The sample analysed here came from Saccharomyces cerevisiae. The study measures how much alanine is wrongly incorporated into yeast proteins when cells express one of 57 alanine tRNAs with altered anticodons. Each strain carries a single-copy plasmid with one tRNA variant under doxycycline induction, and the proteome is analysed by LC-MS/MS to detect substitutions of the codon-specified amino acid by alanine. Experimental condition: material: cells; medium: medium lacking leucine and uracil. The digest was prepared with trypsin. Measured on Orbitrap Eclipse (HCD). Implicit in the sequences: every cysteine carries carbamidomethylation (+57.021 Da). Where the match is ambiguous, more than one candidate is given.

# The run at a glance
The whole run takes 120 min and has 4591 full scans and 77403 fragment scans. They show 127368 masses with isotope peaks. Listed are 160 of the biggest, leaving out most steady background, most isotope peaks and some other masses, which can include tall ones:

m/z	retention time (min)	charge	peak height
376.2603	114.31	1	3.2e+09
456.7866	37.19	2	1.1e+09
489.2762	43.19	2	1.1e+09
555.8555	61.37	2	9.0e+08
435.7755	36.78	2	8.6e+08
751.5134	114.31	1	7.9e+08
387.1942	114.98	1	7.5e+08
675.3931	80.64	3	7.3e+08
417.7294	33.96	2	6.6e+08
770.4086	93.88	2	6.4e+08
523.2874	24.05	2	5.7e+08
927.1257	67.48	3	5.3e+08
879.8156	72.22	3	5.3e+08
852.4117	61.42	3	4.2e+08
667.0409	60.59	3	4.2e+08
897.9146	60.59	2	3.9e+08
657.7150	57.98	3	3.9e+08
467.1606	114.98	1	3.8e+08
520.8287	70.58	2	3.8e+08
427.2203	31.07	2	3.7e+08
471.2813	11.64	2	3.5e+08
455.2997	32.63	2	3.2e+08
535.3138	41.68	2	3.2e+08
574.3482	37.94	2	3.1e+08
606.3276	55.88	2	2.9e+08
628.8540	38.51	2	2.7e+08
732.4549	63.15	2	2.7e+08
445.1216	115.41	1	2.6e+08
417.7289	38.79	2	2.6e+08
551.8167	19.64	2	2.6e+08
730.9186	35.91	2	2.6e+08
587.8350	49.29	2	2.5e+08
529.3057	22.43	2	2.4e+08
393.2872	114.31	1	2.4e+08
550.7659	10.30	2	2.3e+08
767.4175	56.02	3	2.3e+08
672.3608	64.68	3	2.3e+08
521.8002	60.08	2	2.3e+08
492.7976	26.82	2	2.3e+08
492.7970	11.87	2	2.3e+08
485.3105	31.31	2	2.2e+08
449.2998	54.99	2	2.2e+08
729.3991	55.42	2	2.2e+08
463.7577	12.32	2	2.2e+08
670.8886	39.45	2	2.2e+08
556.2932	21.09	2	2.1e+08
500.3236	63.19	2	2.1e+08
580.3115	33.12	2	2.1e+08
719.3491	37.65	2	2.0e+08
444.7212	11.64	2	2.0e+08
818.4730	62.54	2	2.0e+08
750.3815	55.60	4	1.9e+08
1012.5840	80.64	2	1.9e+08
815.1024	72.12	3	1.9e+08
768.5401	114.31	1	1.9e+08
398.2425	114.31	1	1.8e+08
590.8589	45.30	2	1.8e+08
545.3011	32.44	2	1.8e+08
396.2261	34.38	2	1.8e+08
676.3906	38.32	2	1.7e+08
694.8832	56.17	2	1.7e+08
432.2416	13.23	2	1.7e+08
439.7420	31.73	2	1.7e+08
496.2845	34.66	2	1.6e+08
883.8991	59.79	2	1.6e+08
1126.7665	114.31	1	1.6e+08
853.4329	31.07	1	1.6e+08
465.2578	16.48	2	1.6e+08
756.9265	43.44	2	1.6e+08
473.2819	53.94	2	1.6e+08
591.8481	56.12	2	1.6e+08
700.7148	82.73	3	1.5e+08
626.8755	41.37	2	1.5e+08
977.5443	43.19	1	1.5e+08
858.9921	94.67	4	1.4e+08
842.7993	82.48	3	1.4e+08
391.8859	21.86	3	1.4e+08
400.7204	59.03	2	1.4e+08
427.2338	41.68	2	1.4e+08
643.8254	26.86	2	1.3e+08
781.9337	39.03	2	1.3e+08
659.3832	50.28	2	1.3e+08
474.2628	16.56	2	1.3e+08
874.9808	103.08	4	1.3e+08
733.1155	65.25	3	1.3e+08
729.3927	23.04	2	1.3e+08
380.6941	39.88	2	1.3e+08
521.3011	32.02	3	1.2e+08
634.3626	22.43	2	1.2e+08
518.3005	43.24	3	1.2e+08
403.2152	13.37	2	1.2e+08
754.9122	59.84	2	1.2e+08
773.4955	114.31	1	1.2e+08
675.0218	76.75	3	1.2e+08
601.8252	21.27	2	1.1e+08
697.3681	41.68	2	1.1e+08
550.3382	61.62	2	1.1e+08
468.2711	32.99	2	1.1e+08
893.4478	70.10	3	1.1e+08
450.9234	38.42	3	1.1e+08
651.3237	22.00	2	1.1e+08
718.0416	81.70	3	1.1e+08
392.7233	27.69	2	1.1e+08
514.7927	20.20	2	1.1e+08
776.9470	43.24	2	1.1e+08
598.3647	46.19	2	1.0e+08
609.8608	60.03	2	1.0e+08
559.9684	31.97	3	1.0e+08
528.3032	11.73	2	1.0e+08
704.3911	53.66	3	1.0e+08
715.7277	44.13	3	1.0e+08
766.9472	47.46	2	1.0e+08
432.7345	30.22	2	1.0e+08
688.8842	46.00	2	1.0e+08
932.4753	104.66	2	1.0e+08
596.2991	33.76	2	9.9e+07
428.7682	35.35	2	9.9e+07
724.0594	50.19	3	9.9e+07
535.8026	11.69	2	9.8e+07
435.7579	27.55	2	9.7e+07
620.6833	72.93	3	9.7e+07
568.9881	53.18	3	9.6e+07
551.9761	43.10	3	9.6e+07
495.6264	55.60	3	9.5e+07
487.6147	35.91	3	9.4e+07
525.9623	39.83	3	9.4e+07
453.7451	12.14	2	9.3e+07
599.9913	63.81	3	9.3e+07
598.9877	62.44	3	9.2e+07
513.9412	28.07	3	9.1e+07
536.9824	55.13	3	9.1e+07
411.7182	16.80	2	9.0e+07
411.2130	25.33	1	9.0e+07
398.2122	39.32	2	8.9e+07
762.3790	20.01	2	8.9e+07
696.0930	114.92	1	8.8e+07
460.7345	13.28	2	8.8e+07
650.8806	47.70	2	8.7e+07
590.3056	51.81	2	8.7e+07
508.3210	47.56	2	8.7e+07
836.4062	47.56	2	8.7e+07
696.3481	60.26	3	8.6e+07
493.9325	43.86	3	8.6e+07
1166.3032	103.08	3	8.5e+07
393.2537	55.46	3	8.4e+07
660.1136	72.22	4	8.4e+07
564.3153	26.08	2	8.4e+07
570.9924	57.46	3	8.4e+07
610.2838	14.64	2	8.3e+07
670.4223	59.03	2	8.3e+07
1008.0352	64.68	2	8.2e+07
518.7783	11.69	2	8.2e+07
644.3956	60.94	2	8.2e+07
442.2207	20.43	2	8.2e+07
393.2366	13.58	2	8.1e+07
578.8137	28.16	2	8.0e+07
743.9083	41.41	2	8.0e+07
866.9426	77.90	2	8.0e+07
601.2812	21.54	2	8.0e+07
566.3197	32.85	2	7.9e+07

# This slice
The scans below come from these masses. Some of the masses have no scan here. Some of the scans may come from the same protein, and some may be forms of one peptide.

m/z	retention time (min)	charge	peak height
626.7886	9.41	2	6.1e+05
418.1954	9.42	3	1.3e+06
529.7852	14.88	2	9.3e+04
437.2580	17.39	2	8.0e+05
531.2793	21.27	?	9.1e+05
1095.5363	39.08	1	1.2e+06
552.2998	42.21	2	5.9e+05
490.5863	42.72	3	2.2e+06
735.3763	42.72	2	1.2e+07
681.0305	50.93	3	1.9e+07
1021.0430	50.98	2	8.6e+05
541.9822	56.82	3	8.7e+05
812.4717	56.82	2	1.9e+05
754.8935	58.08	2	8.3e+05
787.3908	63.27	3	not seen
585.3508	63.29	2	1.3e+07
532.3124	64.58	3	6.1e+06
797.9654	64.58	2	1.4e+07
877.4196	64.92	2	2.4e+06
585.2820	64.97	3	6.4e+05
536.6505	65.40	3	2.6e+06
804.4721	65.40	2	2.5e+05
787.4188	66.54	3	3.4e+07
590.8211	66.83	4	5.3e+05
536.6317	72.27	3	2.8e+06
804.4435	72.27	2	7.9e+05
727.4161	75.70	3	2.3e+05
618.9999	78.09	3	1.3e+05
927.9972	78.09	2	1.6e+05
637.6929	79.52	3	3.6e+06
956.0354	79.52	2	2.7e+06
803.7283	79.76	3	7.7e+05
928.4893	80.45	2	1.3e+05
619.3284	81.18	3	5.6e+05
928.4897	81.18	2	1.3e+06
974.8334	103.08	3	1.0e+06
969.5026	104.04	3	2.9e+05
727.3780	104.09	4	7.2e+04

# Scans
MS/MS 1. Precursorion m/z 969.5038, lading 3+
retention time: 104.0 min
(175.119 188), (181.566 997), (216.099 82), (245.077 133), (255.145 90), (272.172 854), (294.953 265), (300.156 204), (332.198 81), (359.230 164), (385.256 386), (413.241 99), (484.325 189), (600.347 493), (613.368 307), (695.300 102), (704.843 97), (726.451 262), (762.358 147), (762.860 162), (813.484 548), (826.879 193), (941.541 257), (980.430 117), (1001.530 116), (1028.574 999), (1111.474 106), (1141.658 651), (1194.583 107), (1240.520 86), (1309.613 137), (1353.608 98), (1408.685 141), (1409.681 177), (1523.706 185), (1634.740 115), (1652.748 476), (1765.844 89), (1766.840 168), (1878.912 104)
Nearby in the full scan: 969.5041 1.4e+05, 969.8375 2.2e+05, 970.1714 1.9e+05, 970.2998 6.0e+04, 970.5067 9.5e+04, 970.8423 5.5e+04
Potential peptides: {"EGILMAVDHLDDVDEILSQSLEVIPR": "98%"}
Source protein: Acetyl-CoA carboxylase (ACC1, Q00955)
Assignments: 175.119 is y1; 216.099 is SQ internal; 245.077 is DE internal; 255.145 is y2-17; 272.172 is y2; 300.156 is b3; 385.256 is y3; 413.241 is b4; 484.325 is y4; 613.368 is y5; 704.843 is b13^2+; 726.451 is y6; 762.358 is b14^2+; 762.860 is b14^2+ isotope; 813.484 is y7; 826.879 is b15^2+; 941.541 is y8; 1028.574 is y9; 1141.658 is y10; 1194.583 is b11; 1309.613 is b12; 1408.685 is b13; 1409.681 is b13 isotope; 1523.706 is b14; 1634.740 is b15-18; 1652.748 is b15; 1765.844 is b16; 1766.840 is b16 isotope; 1878.912 is b17

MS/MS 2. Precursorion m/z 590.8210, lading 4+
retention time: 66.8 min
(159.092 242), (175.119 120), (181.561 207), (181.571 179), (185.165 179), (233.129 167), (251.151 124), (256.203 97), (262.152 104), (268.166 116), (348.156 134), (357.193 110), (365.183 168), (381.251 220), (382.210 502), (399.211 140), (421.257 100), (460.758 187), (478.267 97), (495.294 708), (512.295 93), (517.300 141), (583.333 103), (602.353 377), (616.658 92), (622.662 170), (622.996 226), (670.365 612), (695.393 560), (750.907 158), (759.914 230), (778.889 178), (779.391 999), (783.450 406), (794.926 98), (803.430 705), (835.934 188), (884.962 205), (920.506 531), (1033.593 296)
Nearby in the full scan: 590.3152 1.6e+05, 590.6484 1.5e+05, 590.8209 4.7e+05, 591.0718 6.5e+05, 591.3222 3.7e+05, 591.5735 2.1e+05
Potential peptides: {"NPK(ac)LPYSEWK(ac)LHISALHSR": "85%"}
Source protein: Acetyl-CoA carboxylase (ACC1, Q00955)
Assignments: 159.092 is W immonium; 175.119 is y1; 251.151 is LH internal; 262.152 is y2; 268.166 is PK(ac) internal; 348.156 is PYS internal; 357.193 is WK(ac) internal; 365.183 is b3-17; 381.251 is PK(ac)L internal; 382.210 is b3; 399.211 is y3; 421.257 is K(ac)LH internal; 460.758 is y8^2+; 478.267 is b4-17; 495.294 is b4; 512.295 is y4; 517.300 is y9^2+; 583.333 is y5; 602.353 is y10^2+; 622.662 is y15^3+; 622.996 is y15^3+ isotope; 670.365 is y6; 695.393 is y11^2+; 750.907 is y12-18^2+; 759.914 is y12^2+; 783.450 is y7; 803.430 is y13^2+; 884.962 is y14^2+; 920.506 is y8; 1033.593 is y9

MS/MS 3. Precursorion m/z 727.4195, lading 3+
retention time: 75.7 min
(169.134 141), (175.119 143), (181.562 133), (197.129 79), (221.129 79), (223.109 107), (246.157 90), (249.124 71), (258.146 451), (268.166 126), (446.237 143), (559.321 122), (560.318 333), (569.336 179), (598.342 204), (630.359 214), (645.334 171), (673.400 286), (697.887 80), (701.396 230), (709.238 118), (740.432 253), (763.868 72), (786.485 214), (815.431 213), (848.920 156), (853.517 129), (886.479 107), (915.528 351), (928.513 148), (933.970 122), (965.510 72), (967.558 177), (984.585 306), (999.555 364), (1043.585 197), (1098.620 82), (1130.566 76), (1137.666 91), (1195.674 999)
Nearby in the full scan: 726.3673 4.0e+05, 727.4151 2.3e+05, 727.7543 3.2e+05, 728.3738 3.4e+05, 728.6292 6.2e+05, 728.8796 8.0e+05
Potential peptides: {"LREILDLNK(ac)QELINASIR": "99%"}
Source protein: Acetyl-CoA carboxylase (ACC1, Q00955)
Assignments: 175.119 is y1; 560.318 is y5; 569.336 is b9^2+; 598.342 is y10-18^2+; 673.400 is y6; 697.887 is b11^2+; 740.432 is b6; 786.485 is y7; 853.517 is b7; 915.528 is y8; 967.558 is b8; 1043.585 is y9; 1137.666 is b9; 1195.674 is y10-18

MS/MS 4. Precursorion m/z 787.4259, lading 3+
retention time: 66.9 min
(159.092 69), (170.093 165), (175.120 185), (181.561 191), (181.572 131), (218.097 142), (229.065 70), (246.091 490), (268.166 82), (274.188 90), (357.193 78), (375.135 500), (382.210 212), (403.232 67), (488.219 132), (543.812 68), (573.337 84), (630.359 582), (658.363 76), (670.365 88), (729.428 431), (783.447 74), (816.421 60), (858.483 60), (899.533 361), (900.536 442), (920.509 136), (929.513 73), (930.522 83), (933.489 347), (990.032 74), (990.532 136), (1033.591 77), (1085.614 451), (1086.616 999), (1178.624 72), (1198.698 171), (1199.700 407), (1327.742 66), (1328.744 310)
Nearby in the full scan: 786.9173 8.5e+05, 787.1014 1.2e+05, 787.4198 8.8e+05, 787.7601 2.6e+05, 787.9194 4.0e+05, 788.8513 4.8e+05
Potential peptides: {"NPK(ac)LPYSEWK(ac)LHISALHSR": "35%"}
Source protein: Acetyl-CoA carboxylase (ACC1, Q00955), if the peptide is right
Assignments: 159.092 is W immonium; 175.120 is y1; 382.210 is b3; 670.365 is y6; 783.447 is y7; 920.509 is y8; 933.489 is y15^2+; 990.032 is y16^2+; 990.532 is y16^2+ isotope; 1033.591 is y9

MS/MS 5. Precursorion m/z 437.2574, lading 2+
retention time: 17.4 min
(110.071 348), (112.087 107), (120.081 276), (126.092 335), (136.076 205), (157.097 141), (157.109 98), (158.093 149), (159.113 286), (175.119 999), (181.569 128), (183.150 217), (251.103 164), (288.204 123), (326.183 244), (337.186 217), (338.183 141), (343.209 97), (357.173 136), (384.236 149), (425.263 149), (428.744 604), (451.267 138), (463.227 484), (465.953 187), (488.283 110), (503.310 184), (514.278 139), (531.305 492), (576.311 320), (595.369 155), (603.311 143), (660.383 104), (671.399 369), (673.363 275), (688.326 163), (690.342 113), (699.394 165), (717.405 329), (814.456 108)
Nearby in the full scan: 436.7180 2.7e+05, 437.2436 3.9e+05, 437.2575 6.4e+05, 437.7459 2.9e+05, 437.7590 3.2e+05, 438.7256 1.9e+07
Potential peptides: {"RGAVFPAR": "99%"}
Source protein: Acetyl-CoA carboxylase (ACC1, Q00955)
Assignments: 112.087 is R-17 immonium; 120.081 is F immonium; 157.109 is y1-18; 158.093 is y1-17; 175.119 is y1; 326.183 is y3-17; 343.209 is y3; 384.236 is b4; 428.744 is prec-17^2+; 503.310 is a5; 514.278 is b5-17; 531.305 is b5; 660.383 is y6; 671.399 is a7; 699.394 is b7; 717.405 is y7

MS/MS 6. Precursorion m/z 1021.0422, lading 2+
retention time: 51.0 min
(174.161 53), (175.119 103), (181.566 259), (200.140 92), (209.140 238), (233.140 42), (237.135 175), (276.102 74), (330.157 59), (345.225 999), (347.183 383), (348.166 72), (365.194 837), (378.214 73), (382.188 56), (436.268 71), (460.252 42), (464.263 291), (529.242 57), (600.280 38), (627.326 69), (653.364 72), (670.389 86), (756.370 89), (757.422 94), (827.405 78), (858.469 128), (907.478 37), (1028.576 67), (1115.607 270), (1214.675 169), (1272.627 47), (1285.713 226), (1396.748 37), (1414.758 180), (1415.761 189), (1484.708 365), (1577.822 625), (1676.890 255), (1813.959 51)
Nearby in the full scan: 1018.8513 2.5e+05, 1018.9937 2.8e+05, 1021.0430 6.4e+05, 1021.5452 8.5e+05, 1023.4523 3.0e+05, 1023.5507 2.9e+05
Potential peptides: {"NIHVYEAVSK(ac)TSPLDK(ac)R": "90%"}
Source protein: Acetyl-CoA carboxylase (ACC1, Q00955)
Assignments: 175.119 is y1; 200.140 is a2; 209.140 is HV-28 internal; 237.135 is HV internal; 345.225 is y2; 347.183 is b3-18; 348.166 is b3-17; 365.194 is b3; 436.268 is a4; 460.252 is y3; 464.263 is b4; 529.242 is HVYE internal; 627.326 is b5; 653.364 is y5-17; 670.389 is y5; 756.370 is b6; 757.422 is y6; 827.405 is b7; 858.469 is y7; 907.478 is y15^2+; 1028.576 is y8; 1115.607 is y9; 1214.675 is y10; 1285.713 is y11; 1396.748 is y12-18; 1414.758 is y12; 1415.761 is y12 isotope; 1577.822 is y13; 1676.890 is y14; 1813.959 is y15

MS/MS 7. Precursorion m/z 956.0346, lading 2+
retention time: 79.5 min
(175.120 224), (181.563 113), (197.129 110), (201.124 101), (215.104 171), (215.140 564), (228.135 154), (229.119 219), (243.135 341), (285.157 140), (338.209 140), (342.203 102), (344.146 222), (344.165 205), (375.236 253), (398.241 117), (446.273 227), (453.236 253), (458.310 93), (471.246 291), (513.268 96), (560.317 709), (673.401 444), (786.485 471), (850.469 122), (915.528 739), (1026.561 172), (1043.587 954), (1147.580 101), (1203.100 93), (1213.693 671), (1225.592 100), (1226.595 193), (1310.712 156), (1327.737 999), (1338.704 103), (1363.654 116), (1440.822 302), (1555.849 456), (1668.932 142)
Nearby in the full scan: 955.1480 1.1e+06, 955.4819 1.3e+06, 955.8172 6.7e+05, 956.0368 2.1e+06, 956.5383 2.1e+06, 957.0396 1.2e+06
Compared with scan 3, this peptide measures about 269.18 Da lighter. Recurring here: that scan's y1, y5, y6, y7, y8 and y9. Moved by the same mass: scan 3's b6 to 471.246 (b4 here).
Potential peptides: {"EILDLNK(ac)QELINASIR": "99%"}
Source protein: Acetyl-CoA carboxylase (ACC1, Q00955)
Assignments: 175.120 is y1; 201.124 is SI internal; 215.140 is a2; 228.135 is LN internal; 229.119 is LD internal; 243.135 is b2; 285.157 is NK(ac) internal; 338.209 is b3-18; 342.203 is ILD internal; 375.236 is y3; 398.241 is LNK(ac) internal; 446.273 is y4; 453.236 is b4-18; 471.246 is b4; 513.268 is DLNK(ac) internal; 560.317 is y5; 673.401 is y6; 786.485 is y7; 850.469 is b7-18; 915.528 is y8; 1026.561 is y9-17; 1043.587 is y9; 1213.693 is y10; 1310.712 is y11-17; 1327.737 is y11; 1440.822 is y12; 1555.849 is y13; 1668.932 is y14

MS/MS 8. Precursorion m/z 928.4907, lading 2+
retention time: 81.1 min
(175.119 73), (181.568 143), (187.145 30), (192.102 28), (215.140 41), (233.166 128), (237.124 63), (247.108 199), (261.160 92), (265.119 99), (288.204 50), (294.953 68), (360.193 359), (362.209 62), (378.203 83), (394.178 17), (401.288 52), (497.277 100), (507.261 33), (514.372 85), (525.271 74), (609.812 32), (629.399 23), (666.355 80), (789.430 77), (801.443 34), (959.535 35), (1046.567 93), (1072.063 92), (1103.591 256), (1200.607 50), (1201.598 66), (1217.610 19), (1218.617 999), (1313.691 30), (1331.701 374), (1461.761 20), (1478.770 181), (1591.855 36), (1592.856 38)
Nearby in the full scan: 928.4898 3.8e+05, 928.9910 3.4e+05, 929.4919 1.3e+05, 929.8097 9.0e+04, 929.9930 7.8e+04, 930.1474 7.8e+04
Potential peptides: {"YTLFINGSK(carb)CDIILR": "85%"}
Source protein: Acetyl-CoA carboxylase (ACC1, Q00955)
Assignments: 175.119 is y1; 187.145 is TL-28 internal; 215.140 is TL internal; 233.166 is LF-28 internal; 237.124 is a2; 247.108 is b2-18; 261.160 is LF internal; 265.119 is b2; 288.204 is y2; 360.193 is b3-18; 362.209 is TLF internal; 378.203 is b3; 401.288 is y3; 497.277 is a4; 507.261 is b4-18; 514.372 is y4; 525.271 is b4; 609.812 is y10^2+; 629.399 is y5; 666.355 is y11^2+; 789.430 is y6; 1200.607 is y10-18; 1201.598 is y10-17; 1218.617 is y10; 1313.691 is y11-18; 1331.701 is y11; 1461.761 is y12-17; 1478.770 is y12; 1591.855 is y13; 1592.856 is y13 isotope

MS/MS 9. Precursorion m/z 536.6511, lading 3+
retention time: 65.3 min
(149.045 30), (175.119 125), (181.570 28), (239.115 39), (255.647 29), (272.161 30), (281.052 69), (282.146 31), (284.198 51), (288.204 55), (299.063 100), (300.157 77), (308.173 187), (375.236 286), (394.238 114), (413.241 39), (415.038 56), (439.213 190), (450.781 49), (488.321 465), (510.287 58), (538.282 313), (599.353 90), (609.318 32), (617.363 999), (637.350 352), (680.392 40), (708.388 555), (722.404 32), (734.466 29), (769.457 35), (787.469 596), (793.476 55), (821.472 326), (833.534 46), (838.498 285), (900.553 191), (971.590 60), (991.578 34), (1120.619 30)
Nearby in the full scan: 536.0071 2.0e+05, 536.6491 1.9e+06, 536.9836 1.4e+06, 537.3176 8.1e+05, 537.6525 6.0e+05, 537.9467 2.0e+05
Potential peptides: {"K(ac)HMVVALK(ac)ELSIR": "90%"}
Source protein: Acetyl-CoA carboxylase (ACC1, Q00955)
Assignments: 175.119 is y1; 272.161 is K(ac)E-28 internal; 282.146 is K(ac)E-18 internal; 284.198 is LK(ac) internal; 288.204 is y2; 300.157 is K(ac)E internal; 308.173 is b2; 375.236 is y3; 394.238 is y6^2+; 413.241 is LK(ac)E internal; 439.213 is b3; 450.781 is y7^2+; 488.321 is y4; 510.287 is a4; 538.282 is b4; 599.353 is y5-18; 617.363 is y5; 637.350 is b5; 680.392 is a6; 708.388 is b6; 769.457 is y6-18; 787.469 is y6; 793.476 is a7; 821.472 is b7; 900.553 is y7; 971.590 is y8; 991.578 is b8; 1120.619 is b9

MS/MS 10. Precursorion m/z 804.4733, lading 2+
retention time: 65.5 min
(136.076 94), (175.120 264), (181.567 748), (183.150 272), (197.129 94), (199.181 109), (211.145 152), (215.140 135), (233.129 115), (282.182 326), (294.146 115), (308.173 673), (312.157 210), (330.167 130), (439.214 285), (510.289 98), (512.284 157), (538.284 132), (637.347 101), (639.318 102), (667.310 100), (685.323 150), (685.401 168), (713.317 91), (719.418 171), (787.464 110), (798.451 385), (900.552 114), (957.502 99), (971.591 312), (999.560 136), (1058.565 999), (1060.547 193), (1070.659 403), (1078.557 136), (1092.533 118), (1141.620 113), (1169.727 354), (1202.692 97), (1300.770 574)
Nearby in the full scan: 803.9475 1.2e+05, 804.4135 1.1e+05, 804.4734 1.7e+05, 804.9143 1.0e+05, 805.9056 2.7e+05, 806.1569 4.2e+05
Same neutral mass as scan 9, in a different charge state and at about the same time. Recurring here: scan 9's b2, b3, b4, b5, y1, y6, y7 and y8.
Potential peptides: {"K(ac)HMVVALK(ac)ELSIR": "90%"}
Source protein: Acetyl-CoA carboxylase (ACC1, Q00955)
Assignments: 175.120 is y1; 308.173 is b2; 312.157 is ELS-18 internal; 330.167 is ELS internal; 439.214 is b3; 510.289 is a4; 538.284 is b4; 637.347 is b5; 719.418 is y12^2+; 787.464 is y6; 900.552 is y7; 971.591 is y8; 1070.659 is y9; 1169.727 is y10; 1300.770 is y11

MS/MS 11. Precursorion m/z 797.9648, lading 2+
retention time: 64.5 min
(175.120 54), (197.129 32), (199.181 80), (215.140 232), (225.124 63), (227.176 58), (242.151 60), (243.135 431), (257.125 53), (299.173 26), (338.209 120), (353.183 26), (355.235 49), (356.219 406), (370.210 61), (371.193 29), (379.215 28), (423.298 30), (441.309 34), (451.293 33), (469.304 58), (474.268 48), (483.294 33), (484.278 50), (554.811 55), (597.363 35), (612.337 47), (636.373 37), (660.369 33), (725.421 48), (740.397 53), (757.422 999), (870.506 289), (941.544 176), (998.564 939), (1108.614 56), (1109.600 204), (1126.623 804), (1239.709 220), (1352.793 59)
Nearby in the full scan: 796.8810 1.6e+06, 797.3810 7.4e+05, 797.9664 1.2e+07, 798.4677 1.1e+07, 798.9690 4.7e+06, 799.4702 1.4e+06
Potential peptides: {"EILIQGALPSVK(ac)ER": "99%"}
Source protein: Acetyl-CoA carboxylase (ACC1, Q00955)
Assignments: 175.120 is y1; 199.181 is IL-28 internal; 215.140 is a2; 225.124 is b2-18; 227.176 is IL internal; 242.151 is IQ internal; 243.135 is b2; 257.125 is QGA internal; 299.173 is IQG internal; 338.209 is b3-18; 355.235 is LIQ internal; 356.219 is b3; 370.210 is IQGA internal; 441.309 is a4; 451.293 is b4-18; 469.304 is b4; 474.268 is y3; 554.811 is y10-18^2+; 597.363 is b5; 636.373 is b6-18; 660.369 is y5; 725.421 is b7; 740.397 is y6-17; 757.422 is y6; 870.506 is y7; 941.544 is y8; 998.564 is y9; 1108.614 is y10-18; 1109.600 is y10-17; 1126.623 is y10; 1239.709 is y11; 1352.793 is y12

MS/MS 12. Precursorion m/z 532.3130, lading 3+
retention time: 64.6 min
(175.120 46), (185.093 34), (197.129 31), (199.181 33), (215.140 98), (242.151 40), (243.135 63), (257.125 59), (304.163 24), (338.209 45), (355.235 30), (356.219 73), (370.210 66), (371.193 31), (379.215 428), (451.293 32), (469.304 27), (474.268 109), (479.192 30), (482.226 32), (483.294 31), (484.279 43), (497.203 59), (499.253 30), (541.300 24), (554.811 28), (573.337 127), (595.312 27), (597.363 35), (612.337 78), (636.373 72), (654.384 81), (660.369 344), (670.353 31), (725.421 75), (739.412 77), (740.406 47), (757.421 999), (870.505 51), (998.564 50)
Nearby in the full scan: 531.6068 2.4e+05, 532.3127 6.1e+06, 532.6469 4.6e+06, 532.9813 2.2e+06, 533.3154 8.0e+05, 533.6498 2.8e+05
Same neutral mass as scan 11, at another charge and at about the same time. Recurring here: scan 11's b5, b7, y1, y3, y5, y6, y7 and y9.
Potential peptides: {"EILIQGALPSVK(ac)ER": "99%"}
Source protein: Acetyl-CoA carboxylase (ACC1, Q00955)
Assignments: 175.120 is y1; 185.093 is PS internal; 215.140 is a2; 242.151 is IQ internal; 243.135 is b2; 257.125 is QGA internal; 304.163 is y2; 338.209 is b3-18; 355.235 is LIQ internal; 356.219 is b3; 370.210 is y6-18^2+; 379.215 is y6^2+; 451.293 is b4-18; 469.304 is b4; 474.268 is y3; 554.811 is y10-18^2+; 573.337 is y4; 597.363 is b5; 636.373 is b6-18; 654.384 is b6; 660.369 is y5; 725.421 is b7; 739.412 is y6-18; 757.421 is y6; 870.505 is y7; 998.564 is y9

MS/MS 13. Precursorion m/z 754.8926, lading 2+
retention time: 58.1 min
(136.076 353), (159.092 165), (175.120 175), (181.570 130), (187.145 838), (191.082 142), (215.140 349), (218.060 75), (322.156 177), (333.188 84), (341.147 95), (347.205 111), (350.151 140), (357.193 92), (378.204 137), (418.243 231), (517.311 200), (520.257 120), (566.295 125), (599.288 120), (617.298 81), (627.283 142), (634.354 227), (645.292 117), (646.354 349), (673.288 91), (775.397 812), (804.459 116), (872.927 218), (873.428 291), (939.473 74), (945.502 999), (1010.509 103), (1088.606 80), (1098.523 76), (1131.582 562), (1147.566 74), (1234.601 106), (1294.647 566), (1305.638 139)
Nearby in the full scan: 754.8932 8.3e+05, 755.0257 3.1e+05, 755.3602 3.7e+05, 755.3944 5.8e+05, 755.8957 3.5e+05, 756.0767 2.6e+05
Potential peptides: {"TIYWK(ac)EEVAATR": "99%"}
Source protein: Acetyl-CoA carboxylase (ACC1, Q00955)
Assignments: 136.076 is Y immonium; 159.092 is W immonium; 175.120 is y1; 187.145 is a2; 215.140 is b2; 322.156 is YW-28 internal; 347.205 is y3; 350.151 is YW internal; 357.193 is WK(ac) internal; 378.204 is b3; 418.243 is y4; 517.311 is y5; 520.257 is YWK(ac) internal; 566.295 is y9^2+; 646.354 is y6; 775.397 is y7; 945.502 is y8; 1131.582 is y9; 1294.647 is y10

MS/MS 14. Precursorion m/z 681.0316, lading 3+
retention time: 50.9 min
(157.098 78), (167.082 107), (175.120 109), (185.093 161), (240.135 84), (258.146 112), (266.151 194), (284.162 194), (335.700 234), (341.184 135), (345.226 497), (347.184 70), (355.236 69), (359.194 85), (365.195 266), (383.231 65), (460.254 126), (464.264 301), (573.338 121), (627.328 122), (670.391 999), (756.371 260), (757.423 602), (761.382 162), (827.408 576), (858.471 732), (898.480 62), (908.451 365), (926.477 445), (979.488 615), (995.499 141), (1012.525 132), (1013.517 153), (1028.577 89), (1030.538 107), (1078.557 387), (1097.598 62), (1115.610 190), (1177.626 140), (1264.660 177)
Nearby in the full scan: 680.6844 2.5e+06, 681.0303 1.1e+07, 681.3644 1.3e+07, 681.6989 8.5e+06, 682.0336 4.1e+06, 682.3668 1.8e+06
Same neutral mass as scan 6, at another charge and at about the same time. Recurring here: scan 6's y1, y2, y3, y5, y6, y7, y8 and y9.
Potential peptides: {"NIHVYEAVSK(ac)TSPLDK(ac)R": "90%"}
Source protein: Acetyl-CoA carboxylase (ACC1, Q00955)
Assignments: 157.098 is SP-28 internal; 167.082 is SP-18 internal; 175.120 is y1; 185.093 is SP internal; 240.135 is SK(ac)-18 internal; 258.146 is SK(ac) internal; 335.700 is y5^2+; 341.184 is SK(ac)T-18 internal; 345.226 is y2; 347.184 is b3-18; 359.194 is SK(ac)T internal; 365.195 is b3; 460.254 is y3; 464.264 is b4; 573.338 is y4; 627.328 is b5; 670.391 is y5; 756.371 is b6; 757.423 is y6; 827.408 is b7; 858.471 is y7; 898.480 is y15-18^2+; 926.477 is b8; 995.499 is b9-18; 1013.517 is b9; 1028.577 is y8; 1097.598 is y9-18; 1115.610 is y9

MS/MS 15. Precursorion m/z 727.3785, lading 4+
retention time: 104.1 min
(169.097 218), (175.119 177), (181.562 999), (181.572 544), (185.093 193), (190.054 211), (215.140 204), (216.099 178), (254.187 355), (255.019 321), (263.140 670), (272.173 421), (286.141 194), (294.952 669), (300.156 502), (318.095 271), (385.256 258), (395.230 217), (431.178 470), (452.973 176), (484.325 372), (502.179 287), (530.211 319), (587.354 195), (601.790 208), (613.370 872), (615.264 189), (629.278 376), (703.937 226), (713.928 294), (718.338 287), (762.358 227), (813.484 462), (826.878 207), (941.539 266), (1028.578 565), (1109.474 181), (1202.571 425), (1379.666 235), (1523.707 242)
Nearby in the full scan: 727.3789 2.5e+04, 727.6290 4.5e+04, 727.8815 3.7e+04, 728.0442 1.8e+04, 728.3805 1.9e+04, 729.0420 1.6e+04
The same neutral mass as scan 1, in a different charge state and at about the same time. Shared peaks include that scan's y1, y2, y3, y4, y5, y7, y8 and y9.
Potential peptides: {"EGILMAVDHLDDVDEILSQSLEVIPR": "90%"}
Source protein: Acetyl-CoA carboxylase (ACC1, Q00955)
Assignments: 175.119 is y1; 272.173 is y2; 286.141 is AVD internal; 300.156 is b3; 385.256 is y3; 395.230 is b4-18; 484.325 is y4; 613.370 is y5; 762.358 is b14^2+; 813.484 is y7; 826.878 is b15^2+; 941.539 is y8; 1028.578 is y9; 1523.707 is b14

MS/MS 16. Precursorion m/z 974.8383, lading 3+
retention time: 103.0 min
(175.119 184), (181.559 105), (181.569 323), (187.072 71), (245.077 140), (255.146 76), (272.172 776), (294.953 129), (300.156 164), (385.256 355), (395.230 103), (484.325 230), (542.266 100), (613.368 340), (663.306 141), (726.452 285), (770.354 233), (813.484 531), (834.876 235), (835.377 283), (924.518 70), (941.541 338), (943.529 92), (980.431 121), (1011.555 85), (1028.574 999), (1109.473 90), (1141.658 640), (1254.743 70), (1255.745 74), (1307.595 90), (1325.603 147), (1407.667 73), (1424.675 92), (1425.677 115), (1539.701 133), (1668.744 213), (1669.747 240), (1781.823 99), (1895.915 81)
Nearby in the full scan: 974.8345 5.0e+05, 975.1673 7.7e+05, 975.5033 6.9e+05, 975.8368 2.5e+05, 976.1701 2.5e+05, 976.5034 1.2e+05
Against scan 1, this peptide measures about 16.00 Da heavier. Shared peaks include scan 1's y3, y4, y5, y6, y7, y8, y9 and y10. Moved by the same mass, divided by the ion's charge: scan 1's b12 to 1325.603, b13 to 1424.675, b14 to 1539.701, b14^2+ to 770.354, b15 to 1668.744.
Potential peptides: {"EGILM(ox)AVDHLDDVDEILSQSLEVIPR": "99%"}
Source protein: Acetyl-CoA carboxylase (ACC1, Q00955)
Assignments: 175.119 is y1; 187.072 is b2; 245.077 is DE internal; 255.146 is y2-17; 272.172 is y2; 300.156 is b3; 385.256 is y3; 395.230 is b4-18; 484.325 is y4; 542.266 is b5-18; 613.368 is y5; 663.306 is b12^2+; 726.452 is y6; 770.354 is b14^2+; 813.484 is y7; 834.876 is b15^2+; 835.377 is b15^2+ isotope; 924.518 is y8-17; 941.541 is y8; 1011.555 is y9-17; 1028.574 is y9; 1141.658 is y10; 1254.743 is y11; 1255.745 is y11 isotope; 1307.595 is b12-18; 1325.603 is b12; 1424.675 is b13; 1425.677 is b13 isotope; 1539.701 is b14; 1668.744 is b15; 1669.747 is b15 isotope; 1781.823 is b16

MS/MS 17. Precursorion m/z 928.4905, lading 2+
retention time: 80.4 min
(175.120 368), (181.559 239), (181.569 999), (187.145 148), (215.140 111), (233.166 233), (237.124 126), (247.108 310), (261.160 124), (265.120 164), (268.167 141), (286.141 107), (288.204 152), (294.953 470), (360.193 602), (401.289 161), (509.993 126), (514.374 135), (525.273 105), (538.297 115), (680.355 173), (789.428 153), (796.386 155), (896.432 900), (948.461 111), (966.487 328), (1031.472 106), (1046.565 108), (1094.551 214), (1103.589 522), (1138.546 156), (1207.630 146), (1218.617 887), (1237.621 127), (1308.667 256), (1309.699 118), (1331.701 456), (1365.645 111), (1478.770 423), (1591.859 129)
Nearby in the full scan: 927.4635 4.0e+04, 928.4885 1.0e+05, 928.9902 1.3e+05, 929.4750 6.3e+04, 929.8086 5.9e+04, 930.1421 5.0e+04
Same precursor as scan 8. The peaks in common include that scan's y2, y3, y4, y6, y10, y11, y12 and y13.
Potential peptides: {"YTLFINGSK(carb)CDIILR": "90%"}
Source protein: Acetyl-CoA carboxylase (ACC1, Q00955)
Assignments: 175.120 is y1; 237.124 is a2; 247.108 is b2-18; 265.120 is b2; 288.204 is y2; 360.193 is b3-18; 401.289 is y3; 514.374 is y4; 525.273 is b4; 789.428 is y6; 1218.617 is y10; 1331.701 is y11; 1478.770 is y12; 1591.859 is y13

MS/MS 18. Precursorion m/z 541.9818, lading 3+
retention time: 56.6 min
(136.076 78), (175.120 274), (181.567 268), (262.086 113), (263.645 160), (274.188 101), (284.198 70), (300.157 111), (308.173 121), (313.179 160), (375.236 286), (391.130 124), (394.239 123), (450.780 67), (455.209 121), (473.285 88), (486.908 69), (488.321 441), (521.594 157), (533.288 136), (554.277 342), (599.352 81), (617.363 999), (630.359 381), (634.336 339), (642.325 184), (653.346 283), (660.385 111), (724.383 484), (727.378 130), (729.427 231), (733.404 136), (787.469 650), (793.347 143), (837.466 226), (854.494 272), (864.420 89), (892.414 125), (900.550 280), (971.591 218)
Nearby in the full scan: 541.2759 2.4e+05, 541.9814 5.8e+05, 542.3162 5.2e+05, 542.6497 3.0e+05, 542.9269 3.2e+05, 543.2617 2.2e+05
Against scan 10, the neutral mass is about 15.99 Da heavier. Recurring here: that scan's b2, y1, y6, y7 and y8. Moved by the same mass: that scan's b3 to 455.209, b4 to 554.277, b5 to 653.346.
Potential peptides: {"K(ac)HM(ox)VVALK(ac)ELSIR": "90%"}
Source protein: Acetyl-CoA carboxylase (ACC1, Q00955)
Assignments: 175.120 is y1; 284.198 is LK(ac) internal; 300.157 is K(ac)E internal; 308.173 is b2; 375.236 is y3; 394.239 is y6^2+; 450.780 is y7^2+; 455.209 is b3; 488.321 is y4; 554.277 is b4; 599.352 is y5-18; 617.363 is y5; 653.346 is b5; 660.385 is b6-64; 724.383 is b6; 787.469 is y6; 837.466 is b7; 900.550 is y7; 971.591 is y8

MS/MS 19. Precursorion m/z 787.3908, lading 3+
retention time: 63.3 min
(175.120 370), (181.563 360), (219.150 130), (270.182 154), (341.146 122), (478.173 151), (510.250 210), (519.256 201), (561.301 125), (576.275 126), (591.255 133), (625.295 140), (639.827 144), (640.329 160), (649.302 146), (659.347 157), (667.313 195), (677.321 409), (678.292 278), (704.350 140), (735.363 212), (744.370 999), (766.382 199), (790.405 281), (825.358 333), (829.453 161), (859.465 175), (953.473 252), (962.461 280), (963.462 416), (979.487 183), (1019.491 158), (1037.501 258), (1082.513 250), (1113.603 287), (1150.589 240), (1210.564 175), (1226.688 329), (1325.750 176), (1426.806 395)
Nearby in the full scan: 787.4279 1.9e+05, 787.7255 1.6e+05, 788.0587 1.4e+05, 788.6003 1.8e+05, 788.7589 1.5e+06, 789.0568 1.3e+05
Potential peptides: none found

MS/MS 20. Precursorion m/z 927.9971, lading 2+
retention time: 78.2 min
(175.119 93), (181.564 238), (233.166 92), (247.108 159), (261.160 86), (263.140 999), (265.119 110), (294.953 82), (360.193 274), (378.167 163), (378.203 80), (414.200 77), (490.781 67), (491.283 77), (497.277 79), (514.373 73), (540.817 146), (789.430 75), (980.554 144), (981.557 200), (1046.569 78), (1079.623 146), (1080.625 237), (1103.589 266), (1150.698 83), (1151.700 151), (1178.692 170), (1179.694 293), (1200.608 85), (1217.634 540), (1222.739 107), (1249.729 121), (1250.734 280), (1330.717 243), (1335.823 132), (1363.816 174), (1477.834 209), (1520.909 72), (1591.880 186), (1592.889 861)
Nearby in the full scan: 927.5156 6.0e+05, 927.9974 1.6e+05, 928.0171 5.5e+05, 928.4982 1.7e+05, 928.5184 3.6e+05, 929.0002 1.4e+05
Relative to scan 17, the neutral mass is about 0.99 Da lighter. Shared peaks include that scan's b2, y1, y4 and y6. Moved by the same mass: that scan's y10 to 1217.634, y11 to 1330.717.
Potential peptides: {"YTLFINGSK(ac)CDIILR": "99%"}
Source protein: Acetyl-CoA carboxylase (ACC1, Q00955)
Assignments: 175.119 is y1; 247.108 is b2-18; 265.119 is b2; 360.193 is b3-18; 378.203 is b3; 514.373 is y4; 789.430 is y6; 1046.569 is y8; 1103.589 is y9; 1200.608 is y10-17; 1217.634 is y10; 1330.717 is y11

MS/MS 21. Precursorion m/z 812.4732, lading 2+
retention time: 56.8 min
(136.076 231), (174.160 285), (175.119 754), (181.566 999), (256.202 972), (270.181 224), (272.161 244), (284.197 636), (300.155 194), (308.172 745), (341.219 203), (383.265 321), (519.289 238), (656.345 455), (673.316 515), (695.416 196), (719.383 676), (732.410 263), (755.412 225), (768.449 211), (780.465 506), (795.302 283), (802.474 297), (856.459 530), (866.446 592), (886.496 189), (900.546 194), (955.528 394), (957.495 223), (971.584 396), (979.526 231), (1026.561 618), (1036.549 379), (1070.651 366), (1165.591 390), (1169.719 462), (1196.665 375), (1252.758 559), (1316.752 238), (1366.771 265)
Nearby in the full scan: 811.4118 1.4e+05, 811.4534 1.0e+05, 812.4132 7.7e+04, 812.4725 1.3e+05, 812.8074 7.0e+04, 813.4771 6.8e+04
Same neutral mass as scan 18, in a different charge state and at about the same time. Shared peaks include that scan's b2, y1, y7 and y8.
Potential peptides: {"K(ac)HM(ox)VVALK(ac)ELSIR": "90%"}
Source protein: Acetyl-CoA carboxylase (ACC1, Q00955)
Assignments: 175.119 is y1; 308.172 is b2; 780.465 is prec-64^2+; 900.546 is y7; 971.584 is y8; 1070.651 is y9; 1169.719 is y10; 1252.758 is y11-64; 1316.752 is y11

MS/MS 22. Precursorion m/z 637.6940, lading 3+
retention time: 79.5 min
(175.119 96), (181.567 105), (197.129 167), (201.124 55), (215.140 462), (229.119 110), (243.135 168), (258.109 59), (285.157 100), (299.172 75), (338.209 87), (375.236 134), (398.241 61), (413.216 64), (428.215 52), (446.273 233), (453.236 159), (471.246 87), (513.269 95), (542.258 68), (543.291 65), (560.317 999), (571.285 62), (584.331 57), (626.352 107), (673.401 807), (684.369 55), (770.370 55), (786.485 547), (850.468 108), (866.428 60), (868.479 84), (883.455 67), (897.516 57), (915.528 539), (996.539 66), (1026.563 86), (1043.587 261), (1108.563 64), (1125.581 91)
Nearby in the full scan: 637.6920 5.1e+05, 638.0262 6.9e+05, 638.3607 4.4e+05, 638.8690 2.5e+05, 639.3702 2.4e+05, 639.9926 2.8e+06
Same neutral mass as scan 7, in a different charge state and at about the same time. Recurring here: that scan's y1, y3, y4, y5, y6, y7, y8 and y9.
Potential peptides: {"EILDLNK(ac)QELINASIR": "99%"}
Source protein: Acetyl-CoA carboxylase (ACC1, Q00955)
Assignments: 175.119 is y1; 201.124 is SI internal; 215.140 is a2; 229.119 is LD internal; 243.135 is b2; 258.109 is QE internal; 285.157 is NK(ac) internal; 299.172 is K(ac)Q internal; 338.209 is b3-18; 375.236 is y3; 398.241 is LNK(ac) internal; 413.216 is NK(ac)Q internal; 428.215 is K(ac)QE internal; 446.273 is y4; 453.236 is b4-18; 471.246 is b4; 513.269 is DLNK(ac) internal; 542.258 is NK(ac)QE internal; 543.291 is y5-17; 560.317 is y5; 584.331 is b5; 673.401 is y6; 786.485 is y7; 850.468 is b7-18; 868.479 is b7; 897.516 is y8-18; 915.528 is y8; 996.539 is b8; 1026.563 is y9-17; 1043.587 is y9; 1108.563 is b9-17; 1125.581 is b9

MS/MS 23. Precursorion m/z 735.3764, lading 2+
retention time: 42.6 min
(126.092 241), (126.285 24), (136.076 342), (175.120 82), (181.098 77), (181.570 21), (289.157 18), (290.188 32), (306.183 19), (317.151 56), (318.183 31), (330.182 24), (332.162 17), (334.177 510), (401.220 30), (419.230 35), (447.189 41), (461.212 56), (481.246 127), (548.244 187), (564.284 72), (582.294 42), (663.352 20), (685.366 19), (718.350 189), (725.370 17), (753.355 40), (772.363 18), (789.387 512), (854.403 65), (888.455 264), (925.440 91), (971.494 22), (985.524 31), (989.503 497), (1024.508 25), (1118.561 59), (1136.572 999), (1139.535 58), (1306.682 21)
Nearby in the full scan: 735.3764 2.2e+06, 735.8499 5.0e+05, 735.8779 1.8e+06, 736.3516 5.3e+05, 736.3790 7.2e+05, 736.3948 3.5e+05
Potential peptides: {"YK(ac)FTVAK(ac)SGNDR": "90%"}
Source protein: Acetyl-CoA carboxylase (ACC1, Q00955)
Assignments: 126.092 is K(ac)-17 immonium; 136.076 is Y immonium; 175.120 is y1; 290.188 is K(ac)F-28 internal; 306.183 is a2; 317.151 is b2-17; 318.183 is K(ac)F internal; 334.177 is b2; 401.220 is K(ac)FT-18 internal; 419.230 is K(ac)FT internal; 461.212 is y4; 481.246 is b3; 548.244 is y5; 564.284 is b4-18; 582.294 is b4; 663.352 is b5-18; 718.350 is y6; 772.363 is y7-17; 789.387 is y7; 888.455 is y8; 971.494 is y9-18; 989.503 is y9; 1118.561 is y10-18; 1136.572 is y10; 1306.682 is y11

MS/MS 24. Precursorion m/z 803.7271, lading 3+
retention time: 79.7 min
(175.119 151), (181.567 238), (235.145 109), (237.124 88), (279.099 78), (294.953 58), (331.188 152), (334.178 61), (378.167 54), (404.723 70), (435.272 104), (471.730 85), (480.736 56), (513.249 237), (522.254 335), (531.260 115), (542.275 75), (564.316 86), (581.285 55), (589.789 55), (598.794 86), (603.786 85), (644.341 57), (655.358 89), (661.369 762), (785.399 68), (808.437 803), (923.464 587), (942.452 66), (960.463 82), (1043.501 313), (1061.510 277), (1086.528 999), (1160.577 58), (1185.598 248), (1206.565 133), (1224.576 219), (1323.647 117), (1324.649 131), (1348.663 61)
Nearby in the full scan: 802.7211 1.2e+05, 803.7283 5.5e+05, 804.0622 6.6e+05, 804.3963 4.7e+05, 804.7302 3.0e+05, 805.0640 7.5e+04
Potential peptides: {"YK(ac)AHLM(ox)GTTYVYDFPELFR": "99%"}
Source protein: Acetyl-CoA carboxylase (ACC1, Q00955)
Assignments: 175.119 is y1; 279.099 is YD internal; 331.188 is y5^2+; 334.178 is b2; 378.167 is VYD internal; 404.723 is y6^2+; 435.272 is y3; 471.730 is b8-18^2+; 480.736 is b8^2+; 522.254 is b9-18^2+; 531.260 is b9^2+; 542.275 is b4; 564.316 is y4; 603.786 is b10-18^2+; 644.341 is y5-17; 655.358 is b5; 661.369 is y5; 808.437 is y6; 923.464 is y7; 942.452 is b8-18; 960.463 is b8; 1043.501 is b9-18; 1061.510 is b9; 1086.528 is y8; 1160.577 is b10-64; 1185.598 is y9; 1206.565 is b10-18; 1224.576 is b10; 1323.647 is b11; 1324.649 is b11 isotope; 1348.663 is y10

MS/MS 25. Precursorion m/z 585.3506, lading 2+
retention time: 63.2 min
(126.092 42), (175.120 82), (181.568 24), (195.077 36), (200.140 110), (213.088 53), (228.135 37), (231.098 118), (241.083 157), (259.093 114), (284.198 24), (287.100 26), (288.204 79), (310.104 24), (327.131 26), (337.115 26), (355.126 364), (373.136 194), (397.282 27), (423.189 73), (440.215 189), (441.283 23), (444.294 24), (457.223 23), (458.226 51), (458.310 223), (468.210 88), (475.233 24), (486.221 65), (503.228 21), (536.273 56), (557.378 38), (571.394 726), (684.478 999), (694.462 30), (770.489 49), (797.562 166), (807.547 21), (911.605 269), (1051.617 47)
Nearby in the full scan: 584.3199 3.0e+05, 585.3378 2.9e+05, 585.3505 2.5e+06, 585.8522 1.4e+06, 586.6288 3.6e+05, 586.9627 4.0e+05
Potential peptides: {"EENIILK(ac)LR": "99%"}
Source protein: Acetyl-CoA carboxylase (ACC1, Q00955)
Assignments: 126.092 is K(ac)-17 immonium; 175.120 is y1; 200.140 is NI-28 internal; 228.135 is NI internal; 231.098 is a2; 241.083 is b2-18; 259.093 is b2; 284.198 is LK(ac) internal; 288.204 is y2; 355.126 is b3-18; 373.136 is b3; 397.282 is ILK(ac) internal; 441.283 is y3-17; 458.226 is a4; 458.310 is y3; 468.210 is b4-18; 486.221 is b4; 571.394 is y4; 684.478 is y5; 797.562 is y6; 911.605 is y7

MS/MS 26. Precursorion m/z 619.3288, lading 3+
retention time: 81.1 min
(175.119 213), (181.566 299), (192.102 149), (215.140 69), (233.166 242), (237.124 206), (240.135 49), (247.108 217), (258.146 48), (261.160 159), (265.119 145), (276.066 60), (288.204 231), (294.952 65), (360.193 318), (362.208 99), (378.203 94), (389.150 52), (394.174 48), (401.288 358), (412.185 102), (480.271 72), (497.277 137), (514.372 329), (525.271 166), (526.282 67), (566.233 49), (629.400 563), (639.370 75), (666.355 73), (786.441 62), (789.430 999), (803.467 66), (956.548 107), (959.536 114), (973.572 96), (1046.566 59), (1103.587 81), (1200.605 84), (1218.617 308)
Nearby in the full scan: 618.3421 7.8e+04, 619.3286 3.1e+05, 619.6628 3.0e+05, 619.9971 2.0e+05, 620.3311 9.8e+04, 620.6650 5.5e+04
Against scan 20, the neutral mass is about 0.98 Da heavier. Shared peaks include that scan's b2, b3, y1, y4, y6, y8 and y9. Moved by the same mass: that scan's y10 to 1218.617.
Potential peptides: {"YTLFIN(deam)GSK(ac)CDIILR": "90%"}
Source protein: Acetyl-CoA carboxylase (ACC1, Q00955)
Assignments: 175.119 is y1; 215.140 is TL internal; 233.166 is LF-28 internal; 237.124 is a2; 240.135 is SK(ac)-18 internal; 247.108 is b2-18; 258.146 is SK(ac) internal; 261.160 is LF internal; 265.119 is b2; 276.066 is CD internal; 288.204 is y2; 360.193 is b3-18; 362.208 is TLF internal; 378.203 is b3; 389.150 is CDI internal; 401.288 is y3; 480.271 is y7^2+; 497.277 is a4; 514.372 is y4; 525.271 is b4; 629.400 is y5; 666.355 is y11^2+; 789.430 is y6; 959.536 is y7; 1046.566 is y8; 1103.587 is y9; 1200.605 is y10-18; 1218.617 is y10

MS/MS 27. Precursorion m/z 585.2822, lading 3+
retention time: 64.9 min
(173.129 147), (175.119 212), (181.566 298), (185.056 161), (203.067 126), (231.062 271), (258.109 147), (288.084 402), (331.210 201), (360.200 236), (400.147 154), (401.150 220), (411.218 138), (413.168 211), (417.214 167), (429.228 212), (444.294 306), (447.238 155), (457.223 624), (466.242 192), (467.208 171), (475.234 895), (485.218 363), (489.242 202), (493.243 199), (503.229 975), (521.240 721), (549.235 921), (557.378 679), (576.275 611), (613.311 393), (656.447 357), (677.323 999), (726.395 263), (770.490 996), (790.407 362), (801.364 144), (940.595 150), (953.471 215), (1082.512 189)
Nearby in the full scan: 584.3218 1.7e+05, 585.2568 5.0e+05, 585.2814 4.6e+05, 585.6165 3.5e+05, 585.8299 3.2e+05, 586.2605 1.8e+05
Potential peptides: {"DDISIQEYLTSEANR": "99%"}
Source protein: Acetyl-CoA carboxylase (ACC1, Q00955)
Assignments: 175.119 is y1; 203.067 is a2; 231.062 is b2; 360.200 is y3; 413.168 is b4-18; 489.242 is y4; 576.275 is y5; 677.323 is y6; 790.407 is y7; 801.364 is b7; 953.471 is y8; 1082.512 is y9

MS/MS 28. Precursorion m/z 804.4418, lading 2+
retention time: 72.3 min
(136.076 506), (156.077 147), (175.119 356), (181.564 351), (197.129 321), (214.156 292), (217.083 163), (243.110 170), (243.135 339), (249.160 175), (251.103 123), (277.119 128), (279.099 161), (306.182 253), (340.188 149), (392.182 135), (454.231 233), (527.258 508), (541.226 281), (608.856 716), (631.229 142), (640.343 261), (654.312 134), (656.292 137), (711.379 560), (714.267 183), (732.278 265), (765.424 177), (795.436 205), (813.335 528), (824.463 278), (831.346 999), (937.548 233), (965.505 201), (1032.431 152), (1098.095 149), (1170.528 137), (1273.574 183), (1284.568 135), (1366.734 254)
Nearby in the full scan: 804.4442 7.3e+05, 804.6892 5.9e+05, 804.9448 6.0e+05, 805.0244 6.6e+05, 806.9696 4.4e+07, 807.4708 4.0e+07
Potential peptides: {"QLSDGGLLIAIGGK(ac)SH": "99%"}
Source protein: Acetyl-CoA carboxylase (ACC1, Q00955)
Assignments: 156.077 is y1; 214.156 is a2; 243.110 is y2; 527.258 is y5; 541.226 is b6-17; 640.343 is y6; 654.312 is b7-17; 711.379 is y7; 795.436 is prec-18^2+; 824.463 is y8; 937.548 is y9; 1366.734 is y14

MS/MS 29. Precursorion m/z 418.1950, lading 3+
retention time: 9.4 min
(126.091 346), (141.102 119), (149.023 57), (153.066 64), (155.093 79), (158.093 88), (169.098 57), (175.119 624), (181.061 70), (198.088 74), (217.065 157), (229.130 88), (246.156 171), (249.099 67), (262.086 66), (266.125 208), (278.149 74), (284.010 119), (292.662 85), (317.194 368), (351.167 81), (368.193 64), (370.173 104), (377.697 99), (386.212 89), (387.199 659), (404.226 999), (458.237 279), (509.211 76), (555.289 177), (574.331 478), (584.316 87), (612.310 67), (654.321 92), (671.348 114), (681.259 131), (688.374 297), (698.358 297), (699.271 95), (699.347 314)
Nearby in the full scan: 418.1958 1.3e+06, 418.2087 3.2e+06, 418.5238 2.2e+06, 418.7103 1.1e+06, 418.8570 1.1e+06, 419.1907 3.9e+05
Potential peptides: {"HQSSSNGPAPDR": "99%"}
Source protein: Acetyl-CoA carboxylase (ACC1, Q00955)
Assignments: 158.093 is y1-17; 175.119 is y1; 249.099 is b2-17; 266.125 is b2; 278.149 is y5^2+; 370.173 is y3-17; 387.199 is y3; 458.237 is y4; 509.211 is b5-18; 555.289 is y5; 612.310 is y6; 681.259 is b7-17

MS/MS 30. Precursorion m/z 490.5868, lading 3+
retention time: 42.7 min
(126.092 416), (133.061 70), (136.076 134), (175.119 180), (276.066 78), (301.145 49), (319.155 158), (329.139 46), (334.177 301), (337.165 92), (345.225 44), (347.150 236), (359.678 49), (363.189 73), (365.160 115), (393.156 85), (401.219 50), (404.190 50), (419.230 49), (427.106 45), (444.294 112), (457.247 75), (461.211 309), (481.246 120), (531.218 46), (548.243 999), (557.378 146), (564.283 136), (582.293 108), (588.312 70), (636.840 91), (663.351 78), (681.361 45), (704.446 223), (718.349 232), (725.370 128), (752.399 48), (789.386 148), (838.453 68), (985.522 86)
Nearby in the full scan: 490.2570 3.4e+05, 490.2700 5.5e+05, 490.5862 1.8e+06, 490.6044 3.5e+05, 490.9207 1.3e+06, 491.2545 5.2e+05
Same neutral mass as scan 23, in a different charge state and at about the same time. Recurring here: scan 23's b2, b3, b4, y1, y4, y5, y6 and y7.
Potential peptides: {"YK(ac)FTVAK(ac)SGNDR": "80%"}
Source protein: Acetyl-CoA carboxylase (ACC1, Q00955), if the peptide is right
Assignments: 126.092 is K(ac)-17 immonium; 136.076 is Y immonium; 175.119 is y1; 334.177 is b2; 359.678 is y6^2+; 401.219 is K(ac)FT-18 internal; 404.190 is y3; 419.230 is K(ac)FT internal; 461.211 is y4; 481.246 is b3; 531.218 is y5-17; 548.243 is y5; 564.283 is b4-18; 582.293 is b4; 663.351 is b5-18; 681.361 is b5; 718.349 is y6; 752.399 is b6; 789.386 is y7

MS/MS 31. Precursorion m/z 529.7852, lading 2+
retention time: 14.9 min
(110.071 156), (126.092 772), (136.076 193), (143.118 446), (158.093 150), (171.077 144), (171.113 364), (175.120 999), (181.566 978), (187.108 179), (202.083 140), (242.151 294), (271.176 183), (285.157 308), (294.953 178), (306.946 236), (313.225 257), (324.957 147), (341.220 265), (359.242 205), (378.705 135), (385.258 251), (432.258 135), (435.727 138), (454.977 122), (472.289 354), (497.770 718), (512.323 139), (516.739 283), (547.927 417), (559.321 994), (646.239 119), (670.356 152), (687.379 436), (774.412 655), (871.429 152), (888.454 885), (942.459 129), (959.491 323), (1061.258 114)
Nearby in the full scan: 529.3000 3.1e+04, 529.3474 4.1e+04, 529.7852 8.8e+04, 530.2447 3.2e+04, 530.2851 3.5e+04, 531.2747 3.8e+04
Potential peptides: {"VANSQSSPLR": "99%"}
Source protein: Acetyl-CoA carboxylase (ACC1, Q00955)
Assignments: 143.118 is a2; 158.093 is y1-17; 171.113 is b2; 175.120 is y1; 202.083 is NS internal; 271.176 is y2-17; 285.157 is b3; 378.705 is y7-18^2+; 385.258 is y3; 435.727 is y8-18^2+; 472.289 is y4; 559.321 is y5; 670.356 is y6-17; 687.379 is y6; 774.412 is y7; 871.429 is y8-17; 888.454 is y8; 942.459 is y9-17; 959.491 is y9

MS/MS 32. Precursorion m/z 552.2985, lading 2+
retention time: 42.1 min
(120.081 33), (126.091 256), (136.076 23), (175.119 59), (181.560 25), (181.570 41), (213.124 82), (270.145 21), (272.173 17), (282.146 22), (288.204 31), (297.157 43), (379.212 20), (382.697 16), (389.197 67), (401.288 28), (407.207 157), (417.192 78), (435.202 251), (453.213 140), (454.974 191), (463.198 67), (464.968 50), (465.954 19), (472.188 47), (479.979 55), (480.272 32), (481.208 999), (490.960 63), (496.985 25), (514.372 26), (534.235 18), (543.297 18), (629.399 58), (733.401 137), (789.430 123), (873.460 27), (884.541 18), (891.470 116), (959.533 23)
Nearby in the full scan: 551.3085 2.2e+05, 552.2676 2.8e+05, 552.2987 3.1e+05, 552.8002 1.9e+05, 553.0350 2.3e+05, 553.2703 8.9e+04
Against scan 20, the neutral mass is about 751.40 Da lighter. Recurring here: scan 20's y1, y4 and y6.
Potential peptides: {"GSK(ac)CDIILR": "90%"}
Source protein: Acetyl-CoA carboxylase (ACC1, Q00955)
Assignments: 126.091 is K(ac)-17 immonium; 175.119 is y1; 288.204 is y2; 297.157 is b3-18; 401.288 is y3; 480.272 is y7^2+; 514.372 is y4; 543.297 is prec-18^2+; 629.399 is y5; 789.430 is y6; 959.533 is y7

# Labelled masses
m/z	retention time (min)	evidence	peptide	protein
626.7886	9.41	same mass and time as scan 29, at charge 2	HQSSSNGPAPDR	ACC1
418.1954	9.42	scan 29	HQSSSNGPAPDR	ACC1
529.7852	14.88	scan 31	VANSQSSPLR	ACC1
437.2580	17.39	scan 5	RGAVFPAR	ACC1
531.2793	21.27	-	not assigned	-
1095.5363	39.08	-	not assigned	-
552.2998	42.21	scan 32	GSK(ac)CDIILR	ACC1
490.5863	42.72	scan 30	YK(ac)FTVAK(ac)SGNDR (uncertain)	ACC1, if the peptide is right
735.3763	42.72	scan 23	YK(ac)FTVAK(ac)SGNDR	ACC1
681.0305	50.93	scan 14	NIHVYEAVSK(ac)TSPLDK(ac)R	ACC1
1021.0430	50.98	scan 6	NIHVYEAVSK(ac)TSPLDK(ac)R	ACC1
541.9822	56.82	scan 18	K(ac)HM(ox)VVALK(ac)ELSIR	ACC1
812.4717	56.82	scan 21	K(ac)HM(ox)VVALK(ac)ELSIR	ACC1
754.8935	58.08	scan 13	TIYWK(ac)EEVAATR	ACC1
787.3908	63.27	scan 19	not assigned	-
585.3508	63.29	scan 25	EENIILK(ac)LR	ACC1
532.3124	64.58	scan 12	EILIQGALPSVK(ac)ER	ACC1
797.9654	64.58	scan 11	EILIQGALPSVK(ac)ER	ACC1
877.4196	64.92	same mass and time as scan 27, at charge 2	DDISIQEYLTSEANR	ACC1
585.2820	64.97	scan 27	DDISIQEYLTSEANR	ACC1
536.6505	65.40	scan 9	K(ac)HMVVALK(ac)ELSIR	ACC1
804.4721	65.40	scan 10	K(ac)HMVVALK(ac)ELSIR	ACC1
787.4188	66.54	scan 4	NPK(ac)LPYSEWK(ac)LHISALHSR (only a guess)	ACC1, if the peptide is right
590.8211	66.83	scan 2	NPK(ac)LPYSEWK(ac)LHISALHSR	ACC1
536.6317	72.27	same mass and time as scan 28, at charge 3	QLSDGGLLIAIGGK(ac)SH	ACC1
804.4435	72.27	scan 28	QLSDGGLLIAIGGK(ac)SH	ACC1
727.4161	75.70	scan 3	LREILDLNK(ac)QELINASIR	ACC1
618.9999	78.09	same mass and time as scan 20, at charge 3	YTLFINGSK(ac)CDIILR	ACC1
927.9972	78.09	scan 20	YTLFINGSK(ac)CDIILR	ACC1
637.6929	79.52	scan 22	EILDLNK(ac)QELINASIR	ACC1
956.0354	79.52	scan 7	EILDLNK(ac)QELINASIR	ACC1
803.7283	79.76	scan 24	YK(ac)AHLM(ox)GTTYVYDFPELFR	ACC1
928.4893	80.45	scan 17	YTLFINGSK(carb)CDIILR	ACC1
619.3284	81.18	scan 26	YTLFIN(deam)GSK(ac)CDIILR	ACC1
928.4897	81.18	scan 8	YTLFINGSK(carb)CDIILR	ACC1
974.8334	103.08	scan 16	EGILM(ox)AVDHLDDVDEILSQSLEVIPR	ACC1
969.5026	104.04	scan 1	EGILMAVDHLDDVDEILSQSLEVIPR	ACC1
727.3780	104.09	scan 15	EGILMAVDHLDDVDEILSQSLEVIPR	ACC1

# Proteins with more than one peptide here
- Scans 1, 2, 3, 5, 6, 7, 8, 9, 10, 11, 12, 13, 14, 15, 16, 17, 18, 20, 21, 22, 23, 24, 25, 26, 27, 28, 29, 31 and 32: 18 peptides of Acetyl-CoA carboxylase (ACC1, Q00955). These scans cover residues 521-533, 630-684, 835-853, 872-879, 947-955, 1027-1040, 1164-1211, 1242-1259, 1319-1335, 1349-1363 and 1498-1516 of its 2233 residues. Scans 4 and 30 may belong here too.